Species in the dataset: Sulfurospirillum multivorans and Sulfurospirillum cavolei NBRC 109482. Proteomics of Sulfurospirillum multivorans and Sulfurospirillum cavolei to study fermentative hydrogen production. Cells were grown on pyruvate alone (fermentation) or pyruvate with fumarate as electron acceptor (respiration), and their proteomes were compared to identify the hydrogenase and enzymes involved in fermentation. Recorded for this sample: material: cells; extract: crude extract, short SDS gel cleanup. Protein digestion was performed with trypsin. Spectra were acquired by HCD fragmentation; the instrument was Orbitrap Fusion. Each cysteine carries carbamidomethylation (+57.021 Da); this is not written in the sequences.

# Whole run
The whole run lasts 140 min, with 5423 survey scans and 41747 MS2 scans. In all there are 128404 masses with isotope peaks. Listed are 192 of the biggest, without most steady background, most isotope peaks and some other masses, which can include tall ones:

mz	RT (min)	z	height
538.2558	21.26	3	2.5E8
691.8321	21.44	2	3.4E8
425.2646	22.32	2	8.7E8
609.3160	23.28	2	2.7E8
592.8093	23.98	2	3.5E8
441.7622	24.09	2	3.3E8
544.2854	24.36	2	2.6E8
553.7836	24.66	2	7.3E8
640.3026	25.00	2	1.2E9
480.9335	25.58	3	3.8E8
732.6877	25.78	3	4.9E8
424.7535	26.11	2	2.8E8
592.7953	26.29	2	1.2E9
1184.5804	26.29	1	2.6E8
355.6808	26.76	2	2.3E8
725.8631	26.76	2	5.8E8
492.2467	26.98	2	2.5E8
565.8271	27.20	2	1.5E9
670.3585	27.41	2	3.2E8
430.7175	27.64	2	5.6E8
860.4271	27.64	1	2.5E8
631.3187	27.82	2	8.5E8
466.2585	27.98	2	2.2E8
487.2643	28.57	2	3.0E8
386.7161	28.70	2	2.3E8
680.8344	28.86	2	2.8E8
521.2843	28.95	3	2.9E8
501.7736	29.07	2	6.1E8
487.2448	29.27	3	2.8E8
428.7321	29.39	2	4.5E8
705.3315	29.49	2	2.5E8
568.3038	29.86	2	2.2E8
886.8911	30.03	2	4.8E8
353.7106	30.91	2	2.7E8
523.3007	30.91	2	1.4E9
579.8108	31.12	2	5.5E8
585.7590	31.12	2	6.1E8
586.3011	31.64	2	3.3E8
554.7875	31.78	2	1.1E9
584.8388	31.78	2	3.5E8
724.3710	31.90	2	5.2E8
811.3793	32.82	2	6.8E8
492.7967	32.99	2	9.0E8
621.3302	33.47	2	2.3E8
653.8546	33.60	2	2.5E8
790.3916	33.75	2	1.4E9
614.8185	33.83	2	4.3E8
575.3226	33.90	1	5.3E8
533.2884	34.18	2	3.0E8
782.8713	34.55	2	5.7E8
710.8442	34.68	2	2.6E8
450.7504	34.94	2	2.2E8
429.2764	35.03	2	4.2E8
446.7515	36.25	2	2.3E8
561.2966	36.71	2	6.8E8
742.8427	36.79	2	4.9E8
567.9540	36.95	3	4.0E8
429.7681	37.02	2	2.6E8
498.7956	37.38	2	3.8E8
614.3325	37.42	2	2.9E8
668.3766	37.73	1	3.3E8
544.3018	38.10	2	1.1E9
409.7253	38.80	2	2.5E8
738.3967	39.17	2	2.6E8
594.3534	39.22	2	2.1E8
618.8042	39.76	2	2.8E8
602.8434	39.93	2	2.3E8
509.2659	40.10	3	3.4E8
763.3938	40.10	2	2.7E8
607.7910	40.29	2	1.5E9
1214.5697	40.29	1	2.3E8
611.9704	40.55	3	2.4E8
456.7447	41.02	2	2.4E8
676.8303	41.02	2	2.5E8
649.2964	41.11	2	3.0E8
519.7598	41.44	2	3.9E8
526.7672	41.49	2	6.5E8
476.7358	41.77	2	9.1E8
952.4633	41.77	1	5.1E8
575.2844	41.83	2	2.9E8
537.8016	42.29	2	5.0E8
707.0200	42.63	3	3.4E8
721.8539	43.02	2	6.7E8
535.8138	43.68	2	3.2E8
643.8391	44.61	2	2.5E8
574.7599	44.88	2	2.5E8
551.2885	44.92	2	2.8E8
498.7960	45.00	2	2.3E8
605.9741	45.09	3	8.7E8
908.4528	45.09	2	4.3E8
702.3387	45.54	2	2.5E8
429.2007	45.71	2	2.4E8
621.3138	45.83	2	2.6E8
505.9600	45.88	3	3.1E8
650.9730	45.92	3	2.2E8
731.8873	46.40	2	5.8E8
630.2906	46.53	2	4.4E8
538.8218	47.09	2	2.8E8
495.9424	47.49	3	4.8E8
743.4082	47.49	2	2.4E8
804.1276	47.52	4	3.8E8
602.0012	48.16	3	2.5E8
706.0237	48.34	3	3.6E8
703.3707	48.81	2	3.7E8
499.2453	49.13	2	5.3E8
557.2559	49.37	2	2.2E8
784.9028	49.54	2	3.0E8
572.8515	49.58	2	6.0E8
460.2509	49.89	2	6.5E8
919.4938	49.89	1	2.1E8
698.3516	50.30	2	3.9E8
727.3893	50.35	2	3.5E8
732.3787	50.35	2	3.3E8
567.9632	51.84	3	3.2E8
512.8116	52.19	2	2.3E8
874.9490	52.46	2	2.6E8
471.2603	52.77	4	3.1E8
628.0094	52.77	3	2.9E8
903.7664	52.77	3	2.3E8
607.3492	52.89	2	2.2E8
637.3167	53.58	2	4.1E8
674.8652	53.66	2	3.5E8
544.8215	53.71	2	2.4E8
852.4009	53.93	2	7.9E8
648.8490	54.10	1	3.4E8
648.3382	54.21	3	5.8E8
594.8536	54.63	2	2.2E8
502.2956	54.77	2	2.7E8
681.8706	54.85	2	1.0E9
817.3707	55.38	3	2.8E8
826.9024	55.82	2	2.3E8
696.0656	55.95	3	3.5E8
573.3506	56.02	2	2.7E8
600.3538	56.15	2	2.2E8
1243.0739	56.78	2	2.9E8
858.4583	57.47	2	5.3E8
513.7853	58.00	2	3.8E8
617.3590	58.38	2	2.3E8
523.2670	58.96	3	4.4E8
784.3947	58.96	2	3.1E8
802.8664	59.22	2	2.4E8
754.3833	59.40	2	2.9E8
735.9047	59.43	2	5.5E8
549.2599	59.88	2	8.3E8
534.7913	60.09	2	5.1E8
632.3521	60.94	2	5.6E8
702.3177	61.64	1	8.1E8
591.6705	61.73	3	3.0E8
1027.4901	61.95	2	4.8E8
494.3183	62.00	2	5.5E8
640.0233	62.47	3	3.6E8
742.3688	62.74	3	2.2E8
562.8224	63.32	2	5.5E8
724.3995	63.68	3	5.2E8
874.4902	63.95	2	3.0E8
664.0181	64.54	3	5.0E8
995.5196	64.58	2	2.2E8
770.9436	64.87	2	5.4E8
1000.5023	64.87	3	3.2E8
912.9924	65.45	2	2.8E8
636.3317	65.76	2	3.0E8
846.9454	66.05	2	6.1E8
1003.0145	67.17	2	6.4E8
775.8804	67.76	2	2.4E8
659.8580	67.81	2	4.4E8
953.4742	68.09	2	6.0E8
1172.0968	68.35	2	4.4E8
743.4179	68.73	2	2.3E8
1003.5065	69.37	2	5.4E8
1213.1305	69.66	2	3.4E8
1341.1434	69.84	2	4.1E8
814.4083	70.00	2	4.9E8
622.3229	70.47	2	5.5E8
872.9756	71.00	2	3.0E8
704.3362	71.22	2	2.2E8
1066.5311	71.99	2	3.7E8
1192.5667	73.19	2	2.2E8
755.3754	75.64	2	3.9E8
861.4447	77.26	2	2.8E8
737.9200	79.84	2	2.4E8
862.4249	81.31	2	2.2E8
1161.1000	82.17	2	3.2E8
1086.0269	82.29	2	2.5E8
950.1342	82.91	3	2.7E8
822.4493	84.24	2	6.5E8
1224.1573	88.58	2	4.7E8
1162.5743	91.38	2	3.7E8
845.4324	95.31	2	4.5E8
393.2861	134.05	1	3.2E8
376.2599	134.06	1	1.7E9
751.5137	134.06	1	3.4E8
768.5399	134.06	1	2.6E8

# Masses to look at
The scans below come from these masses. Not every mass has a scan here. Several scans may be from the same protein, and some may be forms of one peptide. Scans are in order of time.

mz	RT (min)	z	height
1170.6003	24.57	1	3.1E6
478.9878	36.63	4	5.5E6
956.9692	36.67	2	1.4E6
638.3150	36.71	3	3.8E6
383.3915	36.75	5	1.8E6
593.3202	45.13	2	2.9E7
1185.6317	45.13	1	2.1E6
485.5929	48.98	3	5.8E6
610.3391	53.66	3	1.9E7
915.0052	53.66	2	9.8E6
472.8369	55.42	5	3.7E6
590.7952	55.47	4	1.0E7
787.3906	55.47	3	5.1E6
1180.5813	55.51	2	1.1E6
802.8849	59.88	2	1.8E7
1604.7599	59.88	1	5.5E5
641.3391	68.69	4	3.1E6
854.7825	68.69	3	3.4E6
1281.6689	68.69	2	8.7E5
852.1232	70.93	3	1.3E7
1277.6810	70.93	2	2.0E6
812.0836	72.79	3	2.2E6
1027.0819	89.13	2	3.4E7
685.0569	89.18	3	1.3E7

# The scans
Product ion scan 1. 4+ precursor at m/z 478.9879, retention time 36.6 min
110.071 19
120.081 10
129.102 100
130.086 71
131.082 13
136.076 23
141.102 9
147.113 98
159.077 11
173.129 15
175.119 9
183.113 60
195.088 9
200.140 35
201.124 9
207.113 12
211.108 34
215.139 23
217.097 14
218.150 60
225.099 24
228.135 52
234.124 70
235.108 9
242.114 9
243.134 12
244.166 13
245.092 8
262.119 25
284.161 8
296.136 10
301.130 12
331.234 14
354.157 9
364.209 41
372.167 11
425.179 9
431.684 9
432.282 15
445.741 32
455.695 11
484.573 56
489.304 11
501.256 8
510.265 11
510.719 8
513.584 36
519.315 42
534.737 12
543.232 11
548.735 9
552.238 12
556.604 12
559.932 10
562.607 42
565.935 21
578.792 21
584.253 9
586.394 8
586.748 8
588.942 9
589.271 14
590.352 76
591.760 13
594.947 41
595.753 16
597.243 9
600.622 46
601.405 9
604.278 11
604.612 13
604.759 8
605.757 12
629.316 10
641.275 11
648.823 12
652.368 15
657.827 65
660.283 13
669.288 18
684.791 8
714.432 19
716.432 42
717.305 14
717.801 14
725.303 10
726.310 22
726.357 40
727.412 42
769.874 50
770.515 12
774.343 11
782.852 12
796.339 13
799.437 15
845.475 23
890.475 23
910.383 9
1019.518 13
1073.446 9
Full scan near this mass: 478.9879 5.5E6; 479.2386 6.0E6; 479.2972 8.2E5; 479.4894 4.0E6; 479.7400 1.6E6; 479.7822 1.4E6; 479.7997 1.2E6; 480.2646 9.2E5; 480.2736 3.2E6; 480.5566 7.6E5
Candidate peptides: {"LNFSHGTHEYHASTLAK": 0.99}
Protein: Pyruvate kinase (pyk, A0AA86ALD1)
Fragment annotation:
H immonium: 110.07
F immonium: 120.08
y1-H2O: 129.10
y1-NH3: 130.09
internal-GT-CO: 131.08
Y immonium: 136.08
y1: 147.11
internal-GT: 159.08
internal-HG: 195.09
a2: 200.14
y2-NH3: 201.12
internal-FS-CO: 207.11
b2-NH3: 211.11
internal-TL: 215.14
internal-FS-H2O: 217.10
y2: 218.15
internal-SH: 225.10
b2: 228.14
internal-NF-CO: 234.12
internal-FS: 235.11
internal-NF: 262.12
internal-HGT: 296.14
internal-YH: 301.13
y3: 331.23
internal-FSH-H2O: 354.16
y7^2: 364.21
internal-FSH: 372.17
internal-GTHE: 425.18
y4: 432.28
y8^2: 445.74
y13^3: 484.57
y9-H2O^2: 501.26
y9^2: 510.27
y14^3: 513.58
y5: 519.32
y15^3: 562.61
b15^3: 565.94
y10^2: 578.79
y6: 590.35
y16^3: 600.62
y11^2: 629.32
y12-H2O^2: 648.82
y12^2: 657.83
y13^2: 726.36
y7: 727.41
y14^2: 769.87
b14-H2O^2: 782.85
y8: 890.48
y9: 1019.52

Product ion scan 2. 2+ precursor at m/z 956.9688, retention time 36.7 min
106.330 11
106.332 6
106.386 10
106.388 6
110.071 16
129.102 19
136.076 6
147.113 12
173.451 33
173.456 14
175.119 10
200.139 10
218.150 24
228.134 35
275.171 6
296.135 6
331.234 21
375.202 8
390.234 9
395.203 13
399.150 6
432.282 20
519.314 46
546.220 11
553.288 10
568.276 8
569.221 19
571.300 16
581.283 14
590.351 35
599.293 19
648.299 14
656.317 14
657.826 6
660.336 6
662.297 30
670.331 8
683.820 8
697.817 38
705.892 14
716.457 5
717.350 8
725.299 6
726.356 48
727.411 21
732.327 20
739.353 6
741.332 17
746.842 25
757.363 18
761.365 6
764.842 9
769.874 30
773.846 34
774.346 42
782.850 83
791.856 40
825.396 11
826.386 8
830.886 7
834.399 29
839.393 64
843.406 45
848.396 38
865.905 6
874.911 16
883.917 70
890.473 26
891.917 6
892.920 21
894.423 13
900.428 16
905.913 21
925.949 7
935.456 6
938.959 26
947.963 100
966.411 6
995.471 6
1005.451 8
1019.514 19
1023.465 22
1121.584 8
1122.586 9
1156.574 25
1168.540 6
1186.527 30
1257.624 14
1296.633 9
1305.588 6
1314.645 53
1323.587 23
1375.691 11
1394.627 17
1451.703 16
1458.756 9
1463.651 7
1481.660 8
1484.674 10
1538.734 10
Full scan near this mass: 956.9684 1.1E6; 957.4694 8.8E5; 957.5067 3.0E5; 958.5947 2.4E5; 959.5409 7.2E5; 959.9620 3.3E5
Same neutral mass as scan 1, in a different charge state and at about the same time. Shared peaks include that scan's y5, y6, y7, y8, y9, y12^2, y13^2 and y14^2.
Candidate peptides: {"LNFSHGTHEYHASTLAK": 0.99}
Protein: Pyruvate kinase (pyk, A0AA86ALD1)
Fragment annotation:
H immonium: 110.07
y1-H2O: 129.10
Y immonium: 136.08
y1: 147.11
a2: 200.14
y2: 218.15
b2: 228.13
internal-HGT: 296.14
y3: 331.23
b3: 375.20
y4: 432.28
y5: 519.31
a5: 571.30
b5-H2O: 581.28
y6: 590.35
b5: 599.29
b6: 656.32
y12^2: 657.83
b11^2: 662.30
b12^2: 697.82
y13-H2O^2: 717.35
y13^2: 726.36
y7: 727.41
b13-H2O^2: 732.33
b7-H2O: 739.35
b13^2: 741.33
b7: 757.36
y14-NH3^2: 761.37
y14^2: 769.87
b14-H2O^2: 782.85
b14^2: 791.86
y15-H2O^2: 834.40
b15-H2O^2: 839.39
y15^2: 843.41
b15^2: 848.40
b16-H2O^2: 874.91
b16^2: 883.92
y8: 890.47
y16-NH3^2: 891.92
b8: 894.42
y16^2: 900.43
p-H2O^2: 947.96
a9: 995.47
b9-H2O: 1005.45
y9: 1019.51
b9: 1023.47
y10: 1156.57
b10: 1186.53
y11: 1257.62
y12-H2O: 1296.63
b11-H2O: 1305.59
y12: 1314.65
b11: 1323.59
b12: 1394.63
y13: 1451.70
b13-H2O: 1463.65
b13: 1481.66
y14: 1538.73

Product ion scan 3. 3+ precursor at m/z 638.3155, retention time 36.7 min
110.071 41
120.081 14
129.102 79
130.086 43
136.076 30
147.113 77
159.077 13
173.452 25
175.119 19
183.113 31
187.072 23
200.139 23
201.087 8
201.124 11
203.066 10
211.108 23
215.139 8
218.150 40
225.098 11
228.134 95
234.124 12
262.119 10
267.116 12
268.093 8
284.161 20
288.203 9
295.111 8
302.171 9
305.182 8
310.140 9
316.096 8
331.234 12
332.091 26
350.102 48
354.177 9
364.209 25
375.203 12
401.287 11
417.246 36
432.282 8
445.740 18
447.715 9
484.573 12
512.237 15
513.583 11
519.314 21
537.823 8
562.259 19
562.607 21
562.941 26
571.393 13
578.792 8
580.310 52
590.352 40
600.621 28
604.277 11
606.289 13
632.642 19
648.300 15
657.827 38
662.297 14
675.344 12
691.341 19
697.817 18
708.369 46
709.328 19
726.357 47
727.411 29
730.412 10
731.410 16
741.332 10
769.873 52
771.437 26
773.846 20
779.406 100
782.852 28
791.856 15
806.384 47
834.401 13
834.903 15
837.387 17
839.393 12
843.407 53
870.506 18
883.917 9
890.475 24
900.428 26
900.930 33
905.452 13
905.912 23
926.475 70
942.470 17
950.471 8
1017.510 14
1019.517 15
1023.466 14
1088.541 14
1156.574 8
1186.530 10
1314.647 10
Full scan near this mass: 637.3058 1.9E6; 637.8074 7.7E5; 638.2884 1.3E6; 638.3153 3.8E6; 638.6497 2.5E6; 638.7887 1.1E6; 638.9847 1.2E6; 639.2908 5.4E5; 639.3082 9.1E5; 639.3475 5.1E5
The same neutral mass as scan 2, at another charge and at about the same time. The peaks in common include scan 2's y9, y10, y12, y12^2, y13^2, y14^2, y15^2 and y16^2.
Candidate peptides: {"LNFSHGTHEYHASTLAK": 0.99}
Protein: Pyruvate kinase (pyk, A0AA86ALD1)
Fragment annotation:
H immonium: 110.07
F immonium: 120.08
y1-H2O: 129.10
y1-NH3: 130.09
Y immonium: 136.08
y1: 147.11
internal-GT: 159.08
a2: 200.14
y2-NH3: 201.12
b2-NH3: 211.11
internal-TL: 215.14
y2: 218.15
internal-SH: 225.10
b2: 228.13
internal-NF-CO: 234.12
internal-NF: 262.12
internal-STL-H2O: 284.16
internal-STL: 302.17
y3: 331.23
y7^2: 364.21
b3: 375.20
y4: 432.28
y8^2: 445.74
b8^2: 447.72
b9^2: 512.24
y14^3: 513.58
y5: 519.31
y15^3: 562.61
y15^3 isotope: 562.94
y10^2: 578.79
y6: 590.35
y16^3: 600.62
p-NH3^3: 632.64
y12^2: 657.83
b11^2: 662.30
b12^2: 697.82
y13^2: 726.36
y7: 727.41
b13^2: 741.33
y14^2: 769.87
b14-H2O^2: 782.85
b14^2: 791.86
y15-H2O^2: 834.40
y15-H2O^2 isotope: 834.90
b15-H2O^2: 839.39
y15^2: 843.41
b16^2: 883.92
y8: 890.48
y16^2: 900.43
y16^2 isotope: 900.93
y9: 1019.52
b9: 1023.47
y10: 1156.57
b10: 1186.53
y12: 1314.65

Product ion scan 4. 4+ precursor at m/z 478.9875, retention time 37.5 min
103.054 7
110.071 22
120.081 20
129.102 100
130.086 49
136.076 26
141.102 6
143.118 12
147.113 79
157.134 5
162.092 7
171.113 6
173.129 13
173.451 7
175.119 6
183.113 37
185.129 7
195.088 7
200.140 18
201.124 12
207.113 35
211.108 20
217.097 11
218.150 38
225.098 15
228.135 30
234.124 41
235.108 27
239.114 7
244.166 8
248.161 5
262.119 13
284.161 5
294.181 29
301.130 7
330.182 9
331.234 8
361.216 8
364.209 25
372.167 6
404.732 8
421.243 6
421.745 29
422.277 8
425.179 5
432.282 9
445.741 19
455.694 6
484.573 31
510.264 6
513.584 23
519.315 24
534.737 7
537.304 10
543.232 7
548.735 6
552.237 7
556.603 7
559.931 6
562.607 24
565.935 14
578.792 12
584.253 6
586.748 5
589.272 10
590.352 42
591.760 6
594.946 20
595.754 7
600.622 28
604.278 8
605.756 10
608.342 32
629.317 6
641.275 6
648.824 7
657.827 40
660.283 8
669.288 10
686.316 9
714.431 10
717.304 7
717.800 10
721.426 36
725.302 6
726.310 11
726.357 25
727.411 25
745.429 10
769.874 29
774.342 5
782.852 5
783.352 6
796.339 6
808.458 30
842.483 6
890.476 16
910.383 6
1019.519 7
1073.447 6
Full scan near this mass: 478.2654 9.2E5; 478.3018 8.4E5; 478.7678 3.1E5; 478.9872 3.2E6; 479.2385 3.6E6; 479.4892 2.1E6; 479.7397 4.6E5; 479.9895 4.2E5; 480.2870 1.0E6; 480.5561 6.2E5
Same precursor as scan 1. Shared peaks include scan 1's y11^2, y12^2, y13^2, y13^3, y14^2, y14^3, y15^3 and y16^3.
Candidate peptides: {"LNFSHGTHEYHASTLAK": 0.99}
Protein: Pyruvate kinase (pyk, A0AA86ALD1)
Fragment annotation:
H immonium: 110.07
F immonium: 120.08
y1-H2O: 129.10
y1-NH3: 130.09
Y immonium: 136.08
y1: 147.11
internal-LA-CO: 157.13
internal-LA: 185.13
internal-HG: 195.09
a2: 200.14
y2-NH3: 201.12
internal-FS-CO: 207.11
b2-NH3: 211.11
internal-FS-H2O: 217.10
y2: 218.15
internal-SH: 225.10
b2: 228.14
internal-NF-CO: 234.12
internal-FS: 235.11
internal-TH: 239.11
internal-NF: 262.12
internal-YH: 301.13
y3: 331.23
y7^2: 364.21
internal-FSH: 372.17
internal-GTHE: 425.18
y4: 432.28
y8^2: 445.74
y13^3: 484.57
y9^2: 510.26
y14^3: 513.58
y5: 519.32
y15^3: 562.61
b15^3: 565.94
y10^2: 578.79
y6: 590.35
y16^3: 600.62
y11^2: 629.32
y12-H2O^2: 648.82
y12^2: 657.83
y13^2: 726.36
y7: 727.41
y14^2: 769.87
b14-H2O^2: 782.85
b14-H2O^2 isotope: 783.35
y8: 890.48
y9: 1019.52

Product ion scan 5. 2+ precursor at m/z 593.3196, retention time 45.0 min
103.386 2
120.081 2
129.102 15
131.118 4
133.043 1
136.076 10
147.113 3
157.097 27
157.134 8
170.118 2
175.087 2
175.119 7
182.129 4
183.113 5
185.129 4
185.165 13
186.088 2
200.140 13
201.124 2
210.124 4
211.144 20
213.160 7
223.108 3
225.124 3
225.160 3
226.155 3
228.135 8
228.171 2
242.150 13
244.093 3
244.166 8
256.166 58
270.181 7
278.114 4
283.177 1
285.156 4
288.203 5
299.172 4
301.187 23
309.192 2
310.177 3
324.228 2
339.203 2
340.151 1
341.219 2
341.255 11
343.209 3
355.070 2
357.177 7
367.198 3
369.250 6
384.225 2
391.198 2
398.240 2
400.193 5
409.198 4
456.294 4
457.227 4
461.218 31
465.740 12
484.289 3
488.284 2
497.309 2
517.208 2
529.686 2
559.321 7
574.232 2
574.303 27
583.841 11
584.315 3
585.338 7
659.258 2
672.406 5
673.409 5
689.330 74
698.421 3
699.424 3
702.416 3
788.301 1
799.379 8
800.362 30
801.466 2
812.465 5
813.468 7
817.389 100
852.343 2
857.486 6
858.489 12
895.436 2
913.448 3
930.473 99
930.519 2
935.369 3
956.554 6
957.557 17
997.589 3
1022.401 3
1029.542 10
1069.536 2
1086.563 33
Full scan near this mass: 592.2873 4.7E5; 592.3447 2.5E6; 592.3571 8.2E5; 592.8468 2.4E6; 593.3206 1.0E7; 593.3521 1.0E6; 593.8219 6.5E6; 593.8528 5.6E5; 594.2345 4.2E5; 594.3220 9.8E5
Candidate peptides: {"VGVLQDICGPK": 0.99}
Protein: Pyruvate kinase (pyk, A0AA86ALD1)
Fragment annotation:
a2: 129.10
C(cam) immonium: 133.04
y1: 147.11
b2: 157.10
internal-VL-CO: 185.17
internal-VL: 213.16
y2-H2O: 226.16
a3: 228.17
internal-LQ: 242.15
internal-QD: 244.09
y2: 244.17
b3: 256.17
internal-GVL: 270.18
y3-H2O: 283.18
y3: 301.19
internal-VLQ: 341.22
a4: 341.26
internal-LQD: 357.18
b4: 369.25
internal-GVLQ: 398.24
y7-H2O^2: 400.19
y7^2: 409.20
y8-NH3^2: 457.23
y4: 461.22
y8^2: 465.74
b5: 497.31
internal-QDIC: 517.21
y5: 574.30
p-H2O^2: 584.32
y6: 689.33
y7-H2O: 799.38
y7-NH3: 800.36
y7: 817.39
y8-NH3: 913.45
y8: 930.47
y9: 1029.54
y10-NH3: 1069.54
y10: 1086.56
Probable co-eluting peptide: QVVGQIAAEIR (2+, m/z 592.34): y1 175.12, b2 228.14, y2 288.20, b4 384.23, y4 488.28, y5 559.32, y6 672.41, y8 857.49, y9 956.55

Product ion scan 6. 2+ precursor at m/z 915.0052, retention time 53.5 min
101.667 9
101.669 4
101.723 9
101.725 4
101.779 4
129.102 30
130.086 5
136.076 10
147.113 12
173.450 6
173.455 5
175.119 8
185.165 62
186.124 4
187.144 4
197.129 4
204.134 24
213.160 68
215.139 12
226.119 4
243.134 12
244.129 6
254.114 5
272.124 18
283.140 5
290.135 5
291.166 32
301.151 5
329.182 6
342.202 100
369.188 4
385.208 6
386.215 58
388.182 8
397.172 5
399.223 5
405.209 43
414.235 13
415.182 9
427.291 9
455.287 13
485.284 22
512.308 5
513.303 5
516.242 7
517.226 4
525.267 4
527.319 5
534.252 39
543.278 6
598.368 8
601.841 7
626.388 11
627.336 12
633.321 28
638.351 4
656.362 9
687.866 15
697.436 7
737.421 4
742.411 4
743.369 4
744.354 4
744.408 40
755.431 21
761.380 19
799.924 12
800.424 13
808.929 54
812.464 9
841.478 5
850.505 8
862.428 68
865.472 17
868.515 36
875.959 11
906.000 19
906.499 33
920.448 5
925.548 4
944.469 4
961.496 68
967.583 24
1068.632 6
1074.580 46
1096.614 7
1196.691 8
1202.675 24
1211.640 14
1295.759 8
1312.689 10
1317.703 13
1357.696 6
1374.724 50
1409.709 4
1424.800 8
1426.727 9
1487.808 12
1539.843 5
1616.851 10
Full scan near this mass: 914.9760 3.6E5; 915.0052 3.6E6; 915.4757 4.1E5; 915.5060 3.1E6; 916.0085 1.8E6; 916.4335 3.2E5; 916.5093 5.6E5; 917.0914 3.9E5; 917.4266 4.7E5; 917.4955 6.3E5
Candidate peptides: {"VIEIGDKIVTQVENSGK": 0.99}
Protein: Pyruvate kinase (pyk, A0AA86ALD1)
Fragment annotation:
y1-H2O: 129.10
y1-NH3: 130.09
y1: 147.11
a2: 185.17
y2-H2O: 186.12
y2: 204.13
b2: 213.16
internal-IE-CO: 215.14
internal-IE: 243.13
internal-DK: 244.13
y3: 291.17
internal-GDK: 301.15
internal-VTQ: 329.18
b3: 342.20
y4-NH3: 388.18
y4: 405.21
internal-IGDK: 414.24
internal-EIGD: 415.18
a4: 427.29
b4: 455.29
b5: 512.31
y5-H2O: 516.24
y5-NH3: 517.23
y5: 534.25
y11^2: 601.84
b6: 627.34
y6: 633.32
y13^2: 687.87
b7-H2O: 737.42
y7-H2O: 743.37
y7-NH3: 744.35
y14^2: 744.41
b7: 755.43
y7: 761.38
y15-H2O^2: 799.92
y15-H2O^2 isotope: 800.42
y15^2: 808.93
b8-H2O: 850.51
y8: 862.43
y16^2: 865.47
b8: 868.52
p-H2O^2: 906.00
p-NH3^2: 906.50
y9-NH3: 944.47
y9: 961.50
b9: 967.58
b10: 1068.63
y10: 1074.58
b11: 1196.69
y11: 1202.68
b12: 1295.76
y12: 1317.70
y13-NH3: 1357.70
y13: 1374.72
b13: 1424.80
y14: 1487.81
y15: 1616.85

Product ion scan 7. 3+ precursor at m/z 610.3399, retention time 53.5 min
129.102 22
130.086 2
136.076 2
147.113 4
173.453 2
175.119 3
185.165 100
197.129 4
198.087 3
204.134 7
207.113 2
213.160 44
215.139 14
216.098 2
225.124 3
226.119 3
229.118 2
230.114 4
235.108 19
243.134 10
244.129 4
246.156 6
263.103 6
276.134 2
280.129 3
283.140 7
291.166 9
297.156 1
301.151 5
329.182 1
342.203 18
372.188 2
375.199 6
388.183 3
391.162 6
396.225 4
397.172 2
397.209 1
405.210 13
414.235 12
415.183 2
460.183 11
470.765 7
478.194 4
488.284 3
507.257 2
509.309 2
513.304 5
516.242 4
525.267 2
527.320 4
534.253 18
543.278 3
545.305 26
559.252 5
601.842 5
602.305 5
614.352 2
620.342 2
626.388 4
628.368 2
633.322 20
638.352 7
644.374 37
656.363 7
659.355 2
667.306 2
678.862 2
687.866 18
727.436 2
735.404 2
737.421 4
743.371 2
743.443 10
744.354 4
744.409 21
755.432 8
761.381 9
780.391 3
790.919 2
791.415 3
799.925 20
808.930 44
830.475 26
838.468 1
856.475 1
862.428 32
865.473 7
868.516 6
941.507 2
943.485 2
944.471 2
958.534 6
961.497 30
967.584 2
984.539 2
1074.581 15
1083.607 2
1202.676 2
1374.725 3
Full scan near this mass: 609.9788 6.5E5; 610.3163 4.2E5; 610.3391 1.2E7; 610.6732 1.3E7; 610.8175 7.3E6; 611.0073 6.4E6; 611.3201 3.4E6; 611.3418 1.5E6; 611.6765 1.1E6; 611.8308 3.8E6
The same neutral mass as scan 6, at another charge and at about the same time. The peaks in common include that scan's y10, y11, y11^2, y13, y13^2, y14^2, y15^2 and y16^2.
Candidate peptides: {"VIEIGDKIVTQVENSGK": 0.99}
Protein: Pyruvate kinase (pyk, A0AA86ALD1)
Fragment annotation:
y1-H2O: 129.10
y1-NH3: 130.09
y1: 147.11
a2: 185.17
y2: 204.13
b2: 213.16
internal-IE-CO: 215.14
internal-IE-H2O: 225.12
internal-VE: 229.12
internal-TQ: 230.11
internal-IE: 243.13
internal-DK: 244.13
y3: 291.17
internal-GDK: 301.15
internal-VTQ: 329.18
b3: 342.20
y7-H2O^2: 372.19
y4-NH3: 388.18
y4: 405.21
internal-IGDK: 414.24
internal-EIGD: 415.18
y5-H2O: 516.24
y5: 534.25
y11^2: 601.84
y6: 633.32
y12^2: 659.36
y13-H2O^2: 678.86
y13^2: 687.87
a7: 727.44
y14-H2O^2: 735.40
b7-H2O: 737.42
y7-H2O: 743.37
y7-NH3: 744.35
y14^2: 744.41
b7: 755.43
y7: 761.38
y15-H2O^2: 799.93
y15^2: 808.93
y8: 862.43
y16^2: 865.47
b8: 868.52
y9-H2O: 943.49
y9-NH3: 944.47
y9: 961.50
b9: 967.58
y10: 1074.58
y11: 1202.68
y13: 1374.73

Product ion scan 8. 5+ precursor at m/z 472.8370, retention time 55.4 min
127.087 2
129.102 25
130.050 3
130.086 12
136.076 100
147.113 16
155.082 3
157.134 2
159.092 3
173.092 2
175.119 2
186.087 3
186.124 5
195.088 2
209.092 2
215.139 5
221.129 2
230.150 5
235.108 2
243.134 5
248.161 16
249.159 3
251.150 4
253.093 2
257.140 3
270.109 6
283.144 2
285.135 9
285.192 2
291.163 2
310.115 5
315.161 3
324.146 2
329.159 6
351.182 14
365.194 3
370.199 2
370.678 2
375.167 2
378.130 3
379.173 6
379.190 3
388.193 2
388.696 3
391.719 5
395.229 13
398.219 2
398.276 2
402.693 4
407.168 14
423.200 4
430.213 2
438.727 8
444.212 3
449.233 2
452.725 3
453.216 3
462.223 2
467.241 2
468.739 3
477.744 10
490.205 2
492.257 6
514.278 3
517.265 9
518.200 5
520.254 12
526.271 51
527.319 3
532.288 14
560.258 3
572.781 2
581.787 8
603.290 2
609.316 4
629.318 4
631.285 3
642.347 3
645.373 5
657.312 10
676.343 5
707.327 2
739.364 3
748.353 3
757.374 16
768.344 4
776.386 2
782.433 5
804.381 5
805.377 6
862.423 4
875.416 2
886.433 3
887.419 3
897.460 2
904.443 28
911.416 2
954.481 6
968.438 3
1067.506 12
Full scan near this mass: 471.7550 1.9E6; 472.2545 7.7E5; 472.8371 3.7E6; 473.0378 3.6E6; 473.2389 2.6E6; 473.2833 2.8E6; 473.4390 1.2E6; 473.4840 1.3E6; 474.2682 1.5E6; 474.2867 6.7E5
Candidate peptides: {"VGKLEDDFYLEPGDHIHFTK": 0.99}
Protein: Pyruvate kinase (pyk, A0AA86ALD1)
Fragment annotation:
internal-PG-CO: 127.09
a2: 129.10
y1-NH3: 130.09
Y immonium: 136.08
y1: 147.11
internal-PG: 155.08
internal-GK: 186.12
internal-LE-CO: 215.14
y2-H2O: 230.15
internal-LE: 243.13
y2: 248.16
internal-HI: 251.15
internal-DH: 253.09
internal-HF-CO: 257.14
internal-PGD: 270.11
internal-HF: 285.14
b3: 285.19
internal-GDH: 310.12
y9^3: 351.18
b7-NH3^2: 370.68
internal-DDF: 378.13
b7^2: 379.19
y6^2: 391.72
y3: 395.23
internal-IHF: 398.22
b4: 398.28
internal-PGDH: 407.17
internal-GDHI: 423.20
b8-NH3^2: 444.21
y7^2: 449.23
b8^2: 452.73
y8-H2O^2: 468.74
y8^2: 477.74
y4-H2O: 514.28
y9-H2O^2: 517.27
internal-PGDHI: 520.25
y9^2: 526.27
b5: 527.32
y4: 532.29
b6: 642.35
y5: 645.37
internal-PGDHIH: 657.31
b7-H2O: 739.36
b7: 757.37
y6: 782.43
b8-H2O: 886.43
b8-NH3: 887.42
y7: 897.46
b8: 904.44
y8: 954.48
b9: 1067.51

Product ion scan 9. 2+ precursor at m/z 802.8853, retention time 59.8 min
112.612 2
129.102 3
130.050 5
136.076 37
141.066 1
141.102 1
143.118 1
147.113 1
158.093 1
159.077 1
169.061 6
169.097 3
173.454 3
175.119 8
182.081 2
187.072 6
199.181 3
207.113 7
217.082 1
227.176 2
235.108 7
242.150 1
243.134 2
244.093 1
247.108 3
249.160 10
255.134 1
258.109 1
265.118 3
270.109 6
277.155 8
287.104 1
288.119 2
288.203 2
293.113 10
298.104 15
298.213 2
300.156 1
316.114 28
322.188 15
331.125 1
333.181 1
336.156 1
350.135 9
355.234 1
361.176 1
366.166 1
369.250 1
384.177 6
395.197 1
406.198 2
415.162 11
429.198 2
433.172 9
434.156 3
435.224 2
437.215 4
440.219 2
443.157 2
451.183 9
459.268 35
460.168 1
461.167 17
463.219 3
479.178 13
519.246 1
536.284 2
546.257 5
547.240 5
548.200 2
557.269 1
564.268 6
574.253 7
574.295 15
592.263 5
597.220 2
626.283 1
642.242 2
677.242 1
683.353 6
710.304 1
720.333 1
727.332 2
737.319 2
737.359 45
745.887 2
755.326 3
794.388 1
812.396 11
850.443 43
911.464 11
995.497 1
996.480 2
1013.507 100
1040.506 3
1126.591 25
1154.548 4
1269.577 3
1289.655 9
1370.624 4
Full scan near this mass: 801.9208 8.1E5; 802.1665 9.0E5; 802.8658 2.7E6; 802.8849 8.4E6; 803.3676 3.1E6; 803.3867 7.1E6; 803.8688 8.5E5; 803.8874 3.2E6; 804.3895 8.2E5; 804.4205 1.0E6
Candidate peptides: {"EGEYIYLYDGNIR": 0.99}
Protein: Pyruvate kinase (pyk, A0AA86ALD1)
Fragment annotation:
Y immonium: 136.08
y1-NH3: 158.09
a2: 159.08
b2-H2O: 169.06
y1: 175.12
b2: 187.07
internal-YI-CO: 249.16
internal-EY-CO: 265.12
internal-YI: 277.16
a3: 288.12
y2: 288.20
internal-EY: 293.11
b3-H2O: 298.10
b3: 316.11
internal-GEY: 350.14
internal-EYI: 406.20
internal-YIY: 440.22
y4: 459.27
b4-H2O: 461.17
internal-GEYI: 463.22
b4: 479.18
y5-NH3: 557.27
a5: 564.27
b5-H2O: 574.25
y5: 574.30
b5: 592.26
y6-NH3: 720.33
a6: 727.33
b6-H2O: 737.32
y6: 737.36
b6: 755.33
y7: 850.44
y8-H2O: 995.50
y8-NH3: 996.48
y8: 1013.51
y9: 1126.59
y10: 1289.66
Probable co-eluting peptide: YATDNEVEFVDFR (2+, m/z 802.87): b2 235.11, y2 322.19, b3 336.16, y3 437.22, b4 451.18, y4 536.28, y5 683.35, y6 812.40, y7 911.46, y8 1040.51, y9 1154.55, y10 1269.58, y11 1370.62

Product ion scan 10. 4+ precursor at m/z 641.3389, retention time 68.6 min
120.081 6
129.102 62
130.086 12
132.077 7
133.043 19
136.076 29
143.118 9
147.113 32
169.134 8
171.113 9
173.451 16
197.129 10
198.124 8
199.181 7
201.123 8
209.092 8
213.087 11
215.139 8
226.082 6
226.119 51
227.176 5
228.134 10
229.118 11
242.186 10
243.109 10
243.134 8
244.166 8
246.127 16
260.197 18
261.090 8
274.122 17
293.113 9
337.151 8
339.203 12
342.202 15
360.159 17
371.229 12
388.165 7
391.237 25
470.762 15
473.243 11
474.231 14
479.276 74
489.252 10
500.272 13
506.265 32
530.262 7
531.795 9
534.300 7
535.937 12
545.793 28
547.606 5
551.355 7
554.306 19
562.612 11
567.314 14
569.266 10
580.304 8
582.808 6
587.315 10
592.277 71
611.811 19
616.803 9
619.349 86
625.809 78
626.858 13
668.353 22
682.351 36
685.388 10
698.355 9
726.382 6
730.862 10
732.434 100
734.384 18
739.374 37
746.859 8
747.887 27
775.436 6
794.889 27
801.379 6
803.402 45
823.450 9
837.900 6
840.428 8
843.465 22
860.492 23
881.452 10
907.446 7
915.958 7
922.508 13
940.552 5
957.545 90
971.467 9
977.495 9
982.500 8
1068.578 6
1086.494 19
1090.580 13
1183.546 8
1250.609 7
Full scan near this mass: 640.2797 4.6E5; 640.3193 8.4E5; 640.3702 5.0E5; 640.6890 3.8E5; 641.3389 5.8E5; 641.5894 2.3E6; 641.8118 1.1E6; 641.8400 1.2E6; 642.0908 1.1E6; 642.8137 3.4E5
Candidate peptides: {"KLEEGKYELCINQPQILDMLK": 0.99}
Protein: Pyruvate kinase (pyk, A0AA86ALD1)
Fragment annotation:
y1-H2O: 129.10
y1-NH3: 130.09
C(cam) immonium: 133.04
Y immonium: 136.08
y1: 147.11
internal-QP-CO: 198.12
internal-IL-CO: 199.18
internal-LD-CO: 201.12
internal-LE-CO: 215.14
internal-QP: 226.12
internal-IL: 227.18
internal-IN: 228.13
internal-LD: 229.12
b2: 242.19
internal-NQ: 243.11
internal-LE: 243.13
internal-LC-CO: 246.13
y2: 260.20
internal-LC: 274.12
internal-YE: 293.11
internal-PQI: 339.20
internal-ILD: 342.20
internal-LDM: 360.16
b3: 371.23
internal-CIN: 388.17
y3: 391.24
y8-NH3^2: 470.76
internal-ILDM: 473.24
y8^2: 479.28
b8^2: 489.25
b4: 500.27
y4: 506.27
y9-H2O^2: 534.30
b13^3: 535.94
b9^2: 545.79
internal-PQILD: 567.31
b10-H2O^2: 616.80
y5: 619.35
b10^2: 625.81
b11^2: 682.35
b6: 685.39
internal-PQILDM: 698.36
b12-NH3^2: 730.86
y6: 732.43
b12^2: 739.37
b13-NH3^2: 794.89
b13^2: 803.40
y7-NH3: 843.47
y7: 860.49
b15-NH3^2: 907.45
b15^2: 915.96
y8: 957.55
b8: 977.50
y9-NH3: 1068.58
b9: 1090.58
b10: 1250.61
Probable co-eluting peptide: GLETFFLSPDR (2+, m/z 641.33): b2 171.11, y4 474.23, y5 587.32, y6 734.38, y7 881.45, y8 982.50

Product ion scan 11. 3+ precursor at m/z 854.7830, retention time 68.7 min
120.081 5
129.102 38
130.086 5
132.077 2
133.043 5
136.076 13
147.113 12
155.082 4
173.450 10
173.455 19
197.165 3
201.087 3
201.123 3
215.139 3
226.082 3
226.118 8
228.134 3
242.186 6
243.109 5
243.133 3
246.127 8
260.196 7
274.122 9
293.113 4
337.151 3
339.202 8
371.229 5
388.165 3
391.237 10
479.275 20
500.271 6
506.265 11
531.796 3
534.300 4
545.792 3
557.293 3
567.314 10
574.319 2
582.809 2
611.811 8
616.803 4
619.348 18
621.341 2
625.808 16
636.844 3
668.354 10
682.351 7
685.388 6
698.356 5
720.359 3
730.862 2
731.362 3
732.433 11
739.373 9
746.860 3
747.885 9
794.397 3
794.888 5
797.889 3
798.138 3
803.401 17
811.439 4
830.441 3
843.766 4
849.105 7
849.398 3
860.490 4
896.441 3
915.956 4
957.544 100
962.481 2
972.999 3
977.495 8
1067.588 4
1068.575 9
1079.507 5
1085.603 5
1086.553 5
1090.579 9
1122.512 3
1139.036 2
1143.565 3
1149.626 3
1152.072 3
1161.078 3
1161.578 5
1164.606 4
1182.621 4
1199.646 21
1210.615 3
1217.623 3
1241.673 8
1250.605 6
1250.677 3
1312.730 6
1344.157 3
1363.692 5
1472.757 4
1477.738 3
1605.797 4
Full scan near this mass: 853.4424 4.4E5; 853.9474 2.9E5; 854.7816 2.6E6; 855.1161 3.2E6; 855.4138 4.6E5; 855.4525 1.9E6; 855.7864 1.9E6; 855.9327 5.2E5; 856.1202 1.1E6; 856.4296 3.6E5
The same neutral mass as scan 10, in a different charge state and at about the same time. Recurring here: that scan's y2, y3, y4, y5, y6, y7, y8 and y8^2.
Candidate peptides: {"KLEEGKYELCINQPQILDMLK": 0.99}
Protein: Pyruvate kinase (pyk, A0AA86ALD1)
Fragment annotation:
y1-H2O: 129.10
y1-NH3: 130.09
C(cam) immonium: 133.04
Y immonium: 136.08
y1: 147.11
internal-LE-CO: 215.14
internal-QP: 226.12
internal-IN: 228.13
b2: 242.19
internal-NQ: 243.11
internal-LE: 243.13
internal-LC-CO: 246.13
y2: 260.20
internal-LC: 274.12
internal-YE: 293.11
internal-PQI: 339.20
b3: 371.23
internal-CIN: 388.17
y3: 391.24
y8^2: 479.28
b4: 500.27
y4: 506.27
y9-H2O^2: 534.30
b9^2: 545.79
b5: 557.29
internal-PQILD: 567.31
b10-H2O^2: 616.80
y5: 619.35
b10^2: 625.81
b11^2: 682.35
b6: 685.39
internal-PQILDM: 698.36
b12-NH3^2: 730.86
b12-NH3^2 isotope: 731.36
y6: 732.43
b12^2: 739.37
b13-H2O^2: 794.40
b13-NH3^2: 794.89
b13^2: 803.40
b7-H2O: 830.44
p-NH3^3: 849.11
y7: 860.49
b15^2: 915.96
y8: 957.54
b8: 977.50
y9-H2O: 1067.59
y9-NH3: 1068.58
y9: 1085.60
b18^2: 1086.55
b9: 1090.58
b19-NH3^2: 1143.57
b19^2: 1152.07
y19^2: 1161.08
y19^2 isotope: 1161.58
y10-NH3: 1182.62
y10: 1199.65
y20^2: 1217.62
b10: 1250.61
y11: 1312.73
b11: 1363.69
y12: 1472.76
b12: 1477.74
b13: 1605.80

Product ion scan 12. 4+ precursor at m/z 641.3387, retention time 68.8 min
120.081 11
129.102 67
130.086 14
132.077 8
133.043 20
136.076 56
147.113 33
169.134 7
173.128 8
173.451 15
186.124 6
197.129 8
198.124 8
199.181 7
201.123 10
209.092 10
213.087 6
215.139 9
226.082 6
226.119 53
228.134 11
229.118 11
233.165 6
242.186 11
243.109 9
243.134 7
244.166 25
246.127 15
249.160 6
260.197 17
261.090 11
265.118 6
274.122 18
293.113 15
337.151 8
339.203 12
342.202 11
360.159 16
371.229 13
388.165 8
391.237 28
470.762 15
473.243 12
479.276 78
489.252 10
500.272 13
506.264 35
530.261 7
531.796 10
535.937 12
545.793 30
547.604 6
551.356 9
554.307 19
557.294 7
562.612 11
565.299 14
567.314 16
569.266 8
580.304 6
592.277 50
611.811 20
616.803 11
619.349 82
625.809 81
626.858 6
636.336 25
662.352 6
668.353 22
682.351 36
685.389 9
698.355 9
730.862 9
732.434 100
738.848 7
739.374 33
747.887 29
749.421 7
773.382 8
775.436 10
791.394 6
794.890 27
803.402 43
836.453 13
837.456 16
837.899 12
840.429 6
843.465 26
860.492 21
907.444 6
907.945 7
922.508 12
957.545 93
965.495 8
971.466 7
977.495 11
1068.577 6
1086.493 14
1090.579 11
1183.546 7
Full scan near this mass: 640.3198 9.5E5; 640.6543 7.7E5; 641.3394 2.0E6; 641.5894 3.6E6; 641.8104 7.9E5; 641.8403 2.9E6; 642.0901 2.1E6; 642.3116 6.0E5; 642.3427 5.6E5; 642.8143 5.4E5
Same precursor as scan 10 and at about the same time. Shared peaks include that scan's y2, y3, y4, y5, y6, y7, y8 and y8^2.
Candidate peptides: {"KLEEGKYELCINQPQILDMLK": 0.99}
Protein: Pyruvate kinase (pyk, A0AA86ALD1)
Fragment annotation:
y1-H2O: 129.10
y1-NH3: 130.09
C(cam) immonium: 133.04
Y immonium: 136.08
y1: 147.11
internal-GK: 186.12
internal-QP-CO: 198.12
internal-LD-CO: 201.12
internal-LE-CO: 215.14
internal-QP: 226.12
internal-IN: 228.13
internal-LD: 229.12
b2: 242.19
internal-NQ: 243.11
internal-LE: 243.13
internal-LC-CO: 246.13
y2: 260.20
internal-YE-CO: 265.12
internal-LC: 274.12
internal-YE: 293.11
internal-PQI: 339.20
internal-ILD: 342.20
internal-LDM: 360.16
b3: 371.23
internal-CIN: 388.17
y3: 391.24
y8-NH3^2: 470.76
internal-ILDM: 473.24
y8^2: 479.28
b8^2: 489.25
b4: 500.27
y4: 506.26
b13^3: 535.94
b9^2: 545.79
b5: 557.29
internal-PQILD: 567.31
b10-H2O^2: 616.80
y5: 619.35
b10^2: 625.81
b11^2: 682.35
b6: 685.39
internal-PQILDM: 698.36
b12-NH3^2: 730.86
y6: 732.43
b12^2: 739.37
b13-NH3^2: 794.89
b13^2: 803.40
y7-NH3: 843.47
y7: 860.49
b15-NH3^2: 907.44
b15-NH3^2 isotope: 907.95
y8: 957.55
b8: 977.50
y9-NH3: 1068.58
b9: 1090.58

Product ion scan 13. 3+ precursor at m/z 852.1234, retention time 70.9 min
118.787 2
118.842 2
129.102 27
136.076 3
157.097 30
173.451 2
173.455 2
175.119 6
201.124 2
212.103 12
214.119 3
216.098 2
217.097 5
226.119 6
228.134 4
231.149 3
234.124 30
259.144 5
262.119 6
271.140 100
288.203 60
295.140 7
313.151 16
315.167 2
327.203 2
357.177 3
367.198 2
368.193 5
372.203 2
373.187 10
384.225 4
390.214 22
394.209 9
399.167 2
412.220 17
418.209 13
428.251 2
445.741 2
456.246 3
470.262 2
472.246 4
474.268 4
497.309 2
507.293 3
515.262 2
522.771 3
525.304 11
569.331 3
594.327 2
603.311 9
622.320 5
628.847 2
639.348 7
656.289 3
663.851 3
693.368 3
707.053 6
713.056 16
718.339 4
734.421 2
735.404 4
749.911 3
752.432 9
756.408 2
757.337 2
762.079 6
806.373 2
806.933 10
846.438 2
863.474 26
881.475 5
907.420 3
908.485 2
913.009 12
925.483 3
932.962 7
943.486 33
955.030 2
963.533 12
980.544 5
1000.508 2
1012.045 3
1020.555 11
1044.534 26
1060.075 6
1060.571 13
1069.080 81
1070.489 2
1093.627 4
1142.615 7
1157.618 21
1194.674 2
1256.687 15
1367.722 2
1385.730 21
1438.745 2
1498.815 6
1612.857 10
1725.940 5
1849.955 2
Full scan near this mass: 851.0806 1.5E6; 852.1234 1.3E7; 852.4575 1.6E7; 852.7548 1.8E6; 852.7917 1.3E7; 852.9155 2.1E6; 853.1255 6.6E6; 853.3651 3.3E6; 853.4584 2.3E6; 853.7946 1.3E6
Candidate peptides: {"GVNFPNTVINIEVITPKDEADLR": 0.99}
Protein: Pyruvate kinase (pyk, A0AA86ALD1)
Fragment annotation:
a2: 129.10
b2: 157.10
y1: 175.12
internal-TV: 201.12
internal-PN: 212.10
internal-VN: 214.12
internal-NT: 216.10
internal-IN: 228.13
internal-NF-CO: 234.12
internal-NF: 262.12
b3: 271.14
y2: 288.20
internal-PNT-H2O: 295.14
internal-PNT: 313.15
internal-NTV: 315.17
internal-VIN: 327.20
internal-NIE: 357.18
a4: 390.21
internal-PNTV: 412.22
b4: 418.21
internal-NTVI: 428.25
internal-NIEV: 456.25
internal-INIE: 470.26
y8^2: 472.25
y4: 474.27
b5: 515.26
y9^2: 522.77
internal-PNTVI: 525.30
y5: 603.31
y11^2: 628.85
internal-PNTVIN: 639.35
internal-PKDEAD: 656.29
y12^2: 693.37
y6: 718.34
y13^2: 749.91
y20^3: 762.08
y14^2: 806.93
y7: 846.44
y15^2: 863.47
y16^2: 913.01
b9-NH3: 925.48
y8: 943.49
y17^2: 963.53
y18-NH3^2: 1012.05
y18^2: 1020.56
y9: 1044.53
y19-H2O^2: 1060.08
y19-NH3^2: 1060.57
y19^2: 1069.08
y20^2: 1142.62
y10: 1157.62
y11: 1256.69
y12-H2O: 1367.72
y12: 1385.73
y13: 1498.82
y14: 1612.86
y15: 1725.94

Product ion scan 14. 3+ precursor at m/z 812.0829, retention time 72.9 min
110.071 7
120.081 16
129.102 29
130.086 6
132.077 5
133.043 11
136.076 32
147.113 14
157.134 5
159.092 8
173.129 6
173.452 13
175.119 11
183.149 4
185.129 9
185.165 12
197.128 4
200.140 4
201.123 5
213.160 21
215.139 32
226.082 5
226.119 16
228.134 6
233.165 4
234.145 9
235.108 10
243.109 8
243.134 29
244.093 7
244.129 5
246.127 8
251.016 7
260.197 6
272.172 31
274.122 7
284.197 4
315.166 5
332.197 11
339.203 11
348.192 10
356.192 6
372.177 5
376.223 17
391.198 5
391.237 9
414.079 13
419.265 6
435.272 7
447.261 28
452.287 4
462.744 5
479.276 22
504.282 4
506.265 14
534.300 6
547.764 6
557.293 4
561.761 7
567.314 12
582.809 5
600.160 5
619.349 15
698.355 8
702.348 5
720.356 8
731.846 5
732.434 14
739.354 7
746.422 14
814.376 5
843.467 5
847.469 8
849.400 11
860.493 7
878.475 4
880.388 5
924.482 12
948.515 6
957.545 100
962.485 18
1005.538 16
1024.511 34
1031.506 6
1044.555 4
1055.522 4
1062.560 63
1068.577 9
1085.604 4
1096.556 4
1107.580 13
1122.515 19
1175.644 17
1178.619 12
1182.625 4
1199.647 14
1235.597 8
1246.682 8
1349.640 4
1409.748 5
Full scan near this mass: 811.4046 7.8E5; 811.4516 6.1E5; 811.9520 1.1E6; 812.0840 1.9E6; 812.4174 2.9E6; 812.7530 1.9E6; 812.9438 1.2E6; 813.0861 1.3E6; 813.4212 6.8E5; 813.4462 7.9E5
Against scan 12, the neutral mass is about 128.10 Da lighter. The peaks in common include that scan's y2, y3, y4, y5, y6, y7, y8 and y8^2. Moved by the same mass: scan 12's b3 to 243.13 (b2 here), b4 to 372.18 (b3 here), b6 to 557.29 (b5 here), b8 to 849.40 (b7 here), b9 to 962.49 (b8 here).
Candidate peptides: {"LEEGKYELCINQPQILDMLK": 0.99}
Protein: Pyruvate kinase (pyk, A0AA86ALD1)
Fragment annotation:
y1-H2O: 129.10
y1-NH3: 130.09
C(cam) immonium: 133.04
Y immonium: 136.08
y1: 147.11
a2: 215.14
b2: 243.13
y2: 260.20
internal-EGK: 315.17
internal-PQI: 339.20
internal-INQ: 356.19
b3: 372.18
y3: 391.24
internal-PQIL: 452.29
y8^2: 479.28
y4: 506.27
y9-H2O^2: 534.30
b5: 557.29
b9^2: 561.76
internal-PQILD: 567.31
y5: 619.35
internal-PQILDM: 698.36
b6-H2O: 702.35
b6: 720.36
y6: 732.43
b12^2: 739.35
y7-NH3: 843.47
b7: 849.40
y7: 860.49
y8: 957.55
b8: 962.49
y9-NH3: 1068.58
y9: 1085.60
y18^2: 1096.56
b9: 1122.52
y10-NH3: 1182.63
y10: 1199.65
b10: 1235.60
b11: 1349.64
Probable co-eluting peptide: VIYAIGGTTPVDFLR (2+, m/z 811.45): y1 175.12, b2 213.16, b3 376.22, y3 435.27, b4 447.26, y6 746.42, y7 847.47, y8 948.52, y9 1005.54, y10 1062.56, y11 1175.64, y12 1246.68, y13 1409.75

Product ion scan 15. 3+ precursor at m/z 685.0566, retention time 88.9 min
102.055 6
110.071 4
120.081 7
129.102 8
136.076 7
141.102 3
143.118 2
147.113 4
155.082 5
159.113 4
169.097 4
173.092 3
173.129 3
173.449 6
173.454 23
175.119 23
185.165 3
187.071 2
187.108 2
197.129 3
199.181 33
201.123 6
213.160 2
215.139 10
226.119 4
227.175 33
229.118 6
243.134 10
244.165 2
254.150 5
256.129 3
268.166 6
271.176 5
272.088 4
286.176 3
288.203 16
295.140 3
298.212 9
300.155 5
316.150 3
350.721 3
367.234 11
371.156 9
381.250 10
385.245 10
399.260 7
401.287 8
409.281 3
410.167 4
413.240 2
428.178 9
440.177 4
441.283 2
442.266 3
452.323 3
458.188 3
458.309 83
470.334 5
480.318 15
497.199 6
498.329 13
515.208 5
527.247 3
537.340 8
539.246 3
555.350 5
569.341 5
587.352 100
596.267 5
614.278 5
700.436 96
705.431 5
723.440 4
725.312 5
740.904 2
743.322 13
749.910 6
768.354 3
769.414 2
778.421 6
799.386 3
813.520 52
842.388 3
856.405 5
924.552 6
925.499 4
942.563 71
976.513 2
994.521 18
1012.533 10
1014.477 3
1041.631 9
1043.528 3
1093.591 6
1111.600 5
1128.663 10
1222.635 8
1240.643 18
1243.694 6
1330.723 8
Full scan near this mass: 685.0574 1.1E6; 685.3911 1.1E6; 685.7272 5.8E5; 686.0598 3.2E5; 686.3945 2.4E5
Candidate peptides: {"ILATVGPASDSVEILEGLIR": 0.99}
Protein: Pyruvate kinase (pyk, A0AA86ALD1)
Fragment annotation:
E immonium: 102.06
internal-PA-CO: 141.10
internal-GP: 155.08
internal-SV-CO: 159.11
internal-PA: 169.10
internal-AT: 173.09
internal-TV-CO: 173.13
y1: 175.12
internal-EG: 187.07
internal-SV: 187.11
a2: 199.18
internal-TV: 201.12
internal-EI-CO: 215.14
internal-GPA: 226.12
b2: 227.18
internal-VE: 229.12
internal-EI: 243.13
internal-VGP: 254.15
internal-PAS: 256.13
internal-LAT-H2O: 268.17
y2-NH3: 271.18
internal-LAT: 286.18
y2: 288.20
b3: 298.21
internal-LEG: 300.16
internal-SVE: 316.15
y6^2: 350.72
internal-PASD: 371.16
b4-H2O: 381.25
internal-LATV: 385.25
b4: 399.26
y3: 401.29
internal-ILEG: 413.24
y4-NH3: 441.28
internal-PASDS: 458.19
y4: 458.31
a5: 470.33
b5-H2O: 480.32
b5: 498.33
b6-H2O: 537.34
b6: 555.35
y5-H2O: 569.34
y5: 587.35
y6: 700.44
b8-H2O: 705.43
b8: 723.44
y14-H2O^2: 740.90
y14^2: 749.91
y15-H2O^2: 769.41
y15^2: 778.42
y7: 813.52
y8-H2O: 924.55
b10: 925.50
y8: 942.56
b11-H2O: 994.52
b11: 1012.53
y9: 1041.63
b12-H2O: 1093.59
b12: 1111.60
y10: 1128.66
b13-H2O: 1222.64
b13: 1240.64
y11: 1243.69
y12: 1330.72

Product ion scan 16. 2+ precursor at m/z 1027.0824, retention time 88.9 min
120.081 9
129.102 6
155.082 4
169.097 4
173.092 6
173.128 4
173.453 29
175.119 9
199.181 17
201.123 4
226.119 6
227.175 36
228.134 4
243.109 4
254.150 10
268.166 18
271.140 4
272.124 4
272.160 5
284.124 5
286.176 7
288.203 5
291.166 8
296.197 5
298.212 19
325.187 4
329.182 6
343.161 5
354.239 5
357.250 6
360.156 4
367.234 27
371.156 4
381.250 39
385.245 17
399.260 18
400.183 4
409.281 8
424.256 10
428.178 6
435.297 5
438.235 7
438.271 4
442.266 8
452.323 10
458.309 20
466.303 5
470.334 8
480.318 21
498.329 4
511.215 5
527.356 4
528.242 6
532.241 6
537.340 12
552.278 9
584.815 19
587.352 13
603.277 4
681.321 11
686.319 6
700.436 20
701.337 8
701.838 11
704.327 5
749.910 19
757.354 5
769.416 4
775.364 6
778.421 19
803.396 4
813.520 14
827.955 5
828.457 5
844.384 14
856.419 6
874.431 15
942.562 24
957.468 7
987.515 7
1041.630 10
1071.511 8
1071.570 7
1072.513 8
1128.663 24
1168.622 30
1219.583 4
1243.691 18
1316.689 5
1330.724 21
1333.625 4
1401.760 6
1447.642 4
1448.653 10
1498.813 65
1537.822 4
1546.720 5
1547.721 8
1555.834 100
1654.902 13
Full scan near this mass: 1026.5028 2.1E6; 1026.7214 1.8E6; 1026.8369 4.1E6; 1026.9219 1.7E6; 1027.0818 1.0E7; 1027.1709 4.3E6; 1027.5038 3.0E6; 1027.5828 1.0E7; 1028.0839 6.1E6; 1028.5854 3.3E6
The same neutral mass as scan 15, in a different charge state and at about the same time. The peaks in common include scan 15's y7, y8, y9, y10, y11, y12, y14^2 and y15^2.
Candidate peptides: {"ILATVGPASDSVEILEGLIR": 0.99}
Protein: Pyruvate kinase (pyk, A0AA86ALD1)
Fragment annotation:
internal-GP: 155.08
internal-PA: 169.10
internal-AT: 173.09
internal-TV-CO: 173.13
y1: 175.12
a2: 199.18
internal-TV: 201.12
internal-GPA: 226.12
b2: 227.18
internal-VGP: 254.15
internal-LAT-H2O: 268.17
internal-ATV: 272.16
internal-LAT: 286.18
y2: 288.20
b3: 298.21
internal-VGPA: 325.19
internal-ATVG: 329.18
internal-PASD: 371.16
b4-H2O: 381.25
internal-LATV: 385.25
b4: 399.26
y4: 458.31
a5: 470.33
b5-H2O: 480.32
b5: 498.33
b6-H2O: 537.34
y5: 587.35
y6: 700.44
y14^2: 749.91
y15-H2O^2: 769.42
y15^2: 778.42
y7: 813.52
y16^2: 827.96
y16^2 isotope: 828.46
y8: 942.56
y9: 1041.63
y10: 1128.66
y11: 1243.69
y12: 1330.72
y13: 1401.76
y14: 1498.81
y15-H2O: 1537.82
y15: 1555.83
y16: 1654.90

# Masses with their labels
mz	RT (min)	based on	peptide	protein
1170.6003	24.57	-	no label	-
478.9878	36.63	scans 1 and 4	LNFSHGTHEYHASTLAK	pyk
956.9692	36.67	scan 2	LNFSHGTHEYHASTLAK	pyk
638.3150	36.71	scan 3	LNFSHGTHEYHASTLAK	pyk
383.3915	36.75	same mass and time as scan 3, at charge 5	LNFSHGTHEYHASTLAK	pyk
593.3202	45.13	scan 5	VGVLQDICGPK	pyk
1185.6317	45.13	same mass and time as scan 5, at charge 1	VGVLQDICGPK	pyk
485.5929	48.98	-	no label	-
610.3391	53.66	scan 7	VIEIGDKIVTQVENSGK	pyk
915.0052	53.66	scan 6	VIEIGDKIVTQVENSGK	pyk
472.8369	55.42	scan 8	VGKLEDDFYLEPGDHIHFTK	pyk
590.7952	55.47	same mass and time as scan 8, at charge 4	VGKLEDDFYLEPGDHIHFTK	pyk
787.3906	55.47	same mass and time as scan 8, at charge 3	VGKLEDDFYLEPGDHIHFTK	pyk
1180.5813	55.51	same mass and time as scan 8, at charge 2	VGKLEDDFYLEPGDHIHFTK	pyk
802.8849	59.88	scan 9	EGEYIYLYDGNIR	pyk
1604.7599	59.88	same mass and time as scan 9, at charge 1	EGEYIYLYDGNIR	pyk
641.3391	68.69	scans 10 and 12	KLEEGKYELCINQPQILDMLK	pyk
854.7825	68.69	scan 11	KLEEGKYELCINQPQILDMLK	pyk
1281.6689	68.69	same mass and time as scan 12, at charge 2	KLEEGKYELCINQPQILDMLK	pyk
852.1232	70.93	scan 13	GVNFPNTVINIEVITPKDEADLR	pyk
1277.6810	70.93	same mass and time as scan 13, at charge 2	GVNFPNTVINIEVITPKDEADLR	pyk
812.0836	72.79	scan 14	LEEGKYELCINQPQILDMLK	pyk
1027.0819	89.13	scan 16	ILATVGPASDSVEILEGLIR	pyk
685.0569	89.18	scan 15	ILATVGPASDSVEILEGLIR	pyk

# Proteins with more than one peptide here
- Scans 1, 2, 3, 4, 5, 6, 7, 8, 9, 10, 11, 12, 13, 14, 15 and 16: 9 peptides of Pyruvate kinase (pyk, A0AA86ALD1). These scans cover residues 7-26, 34-50, 62-72, 75-94, 101-134, 137-153 and 159-181 of its 481 residues.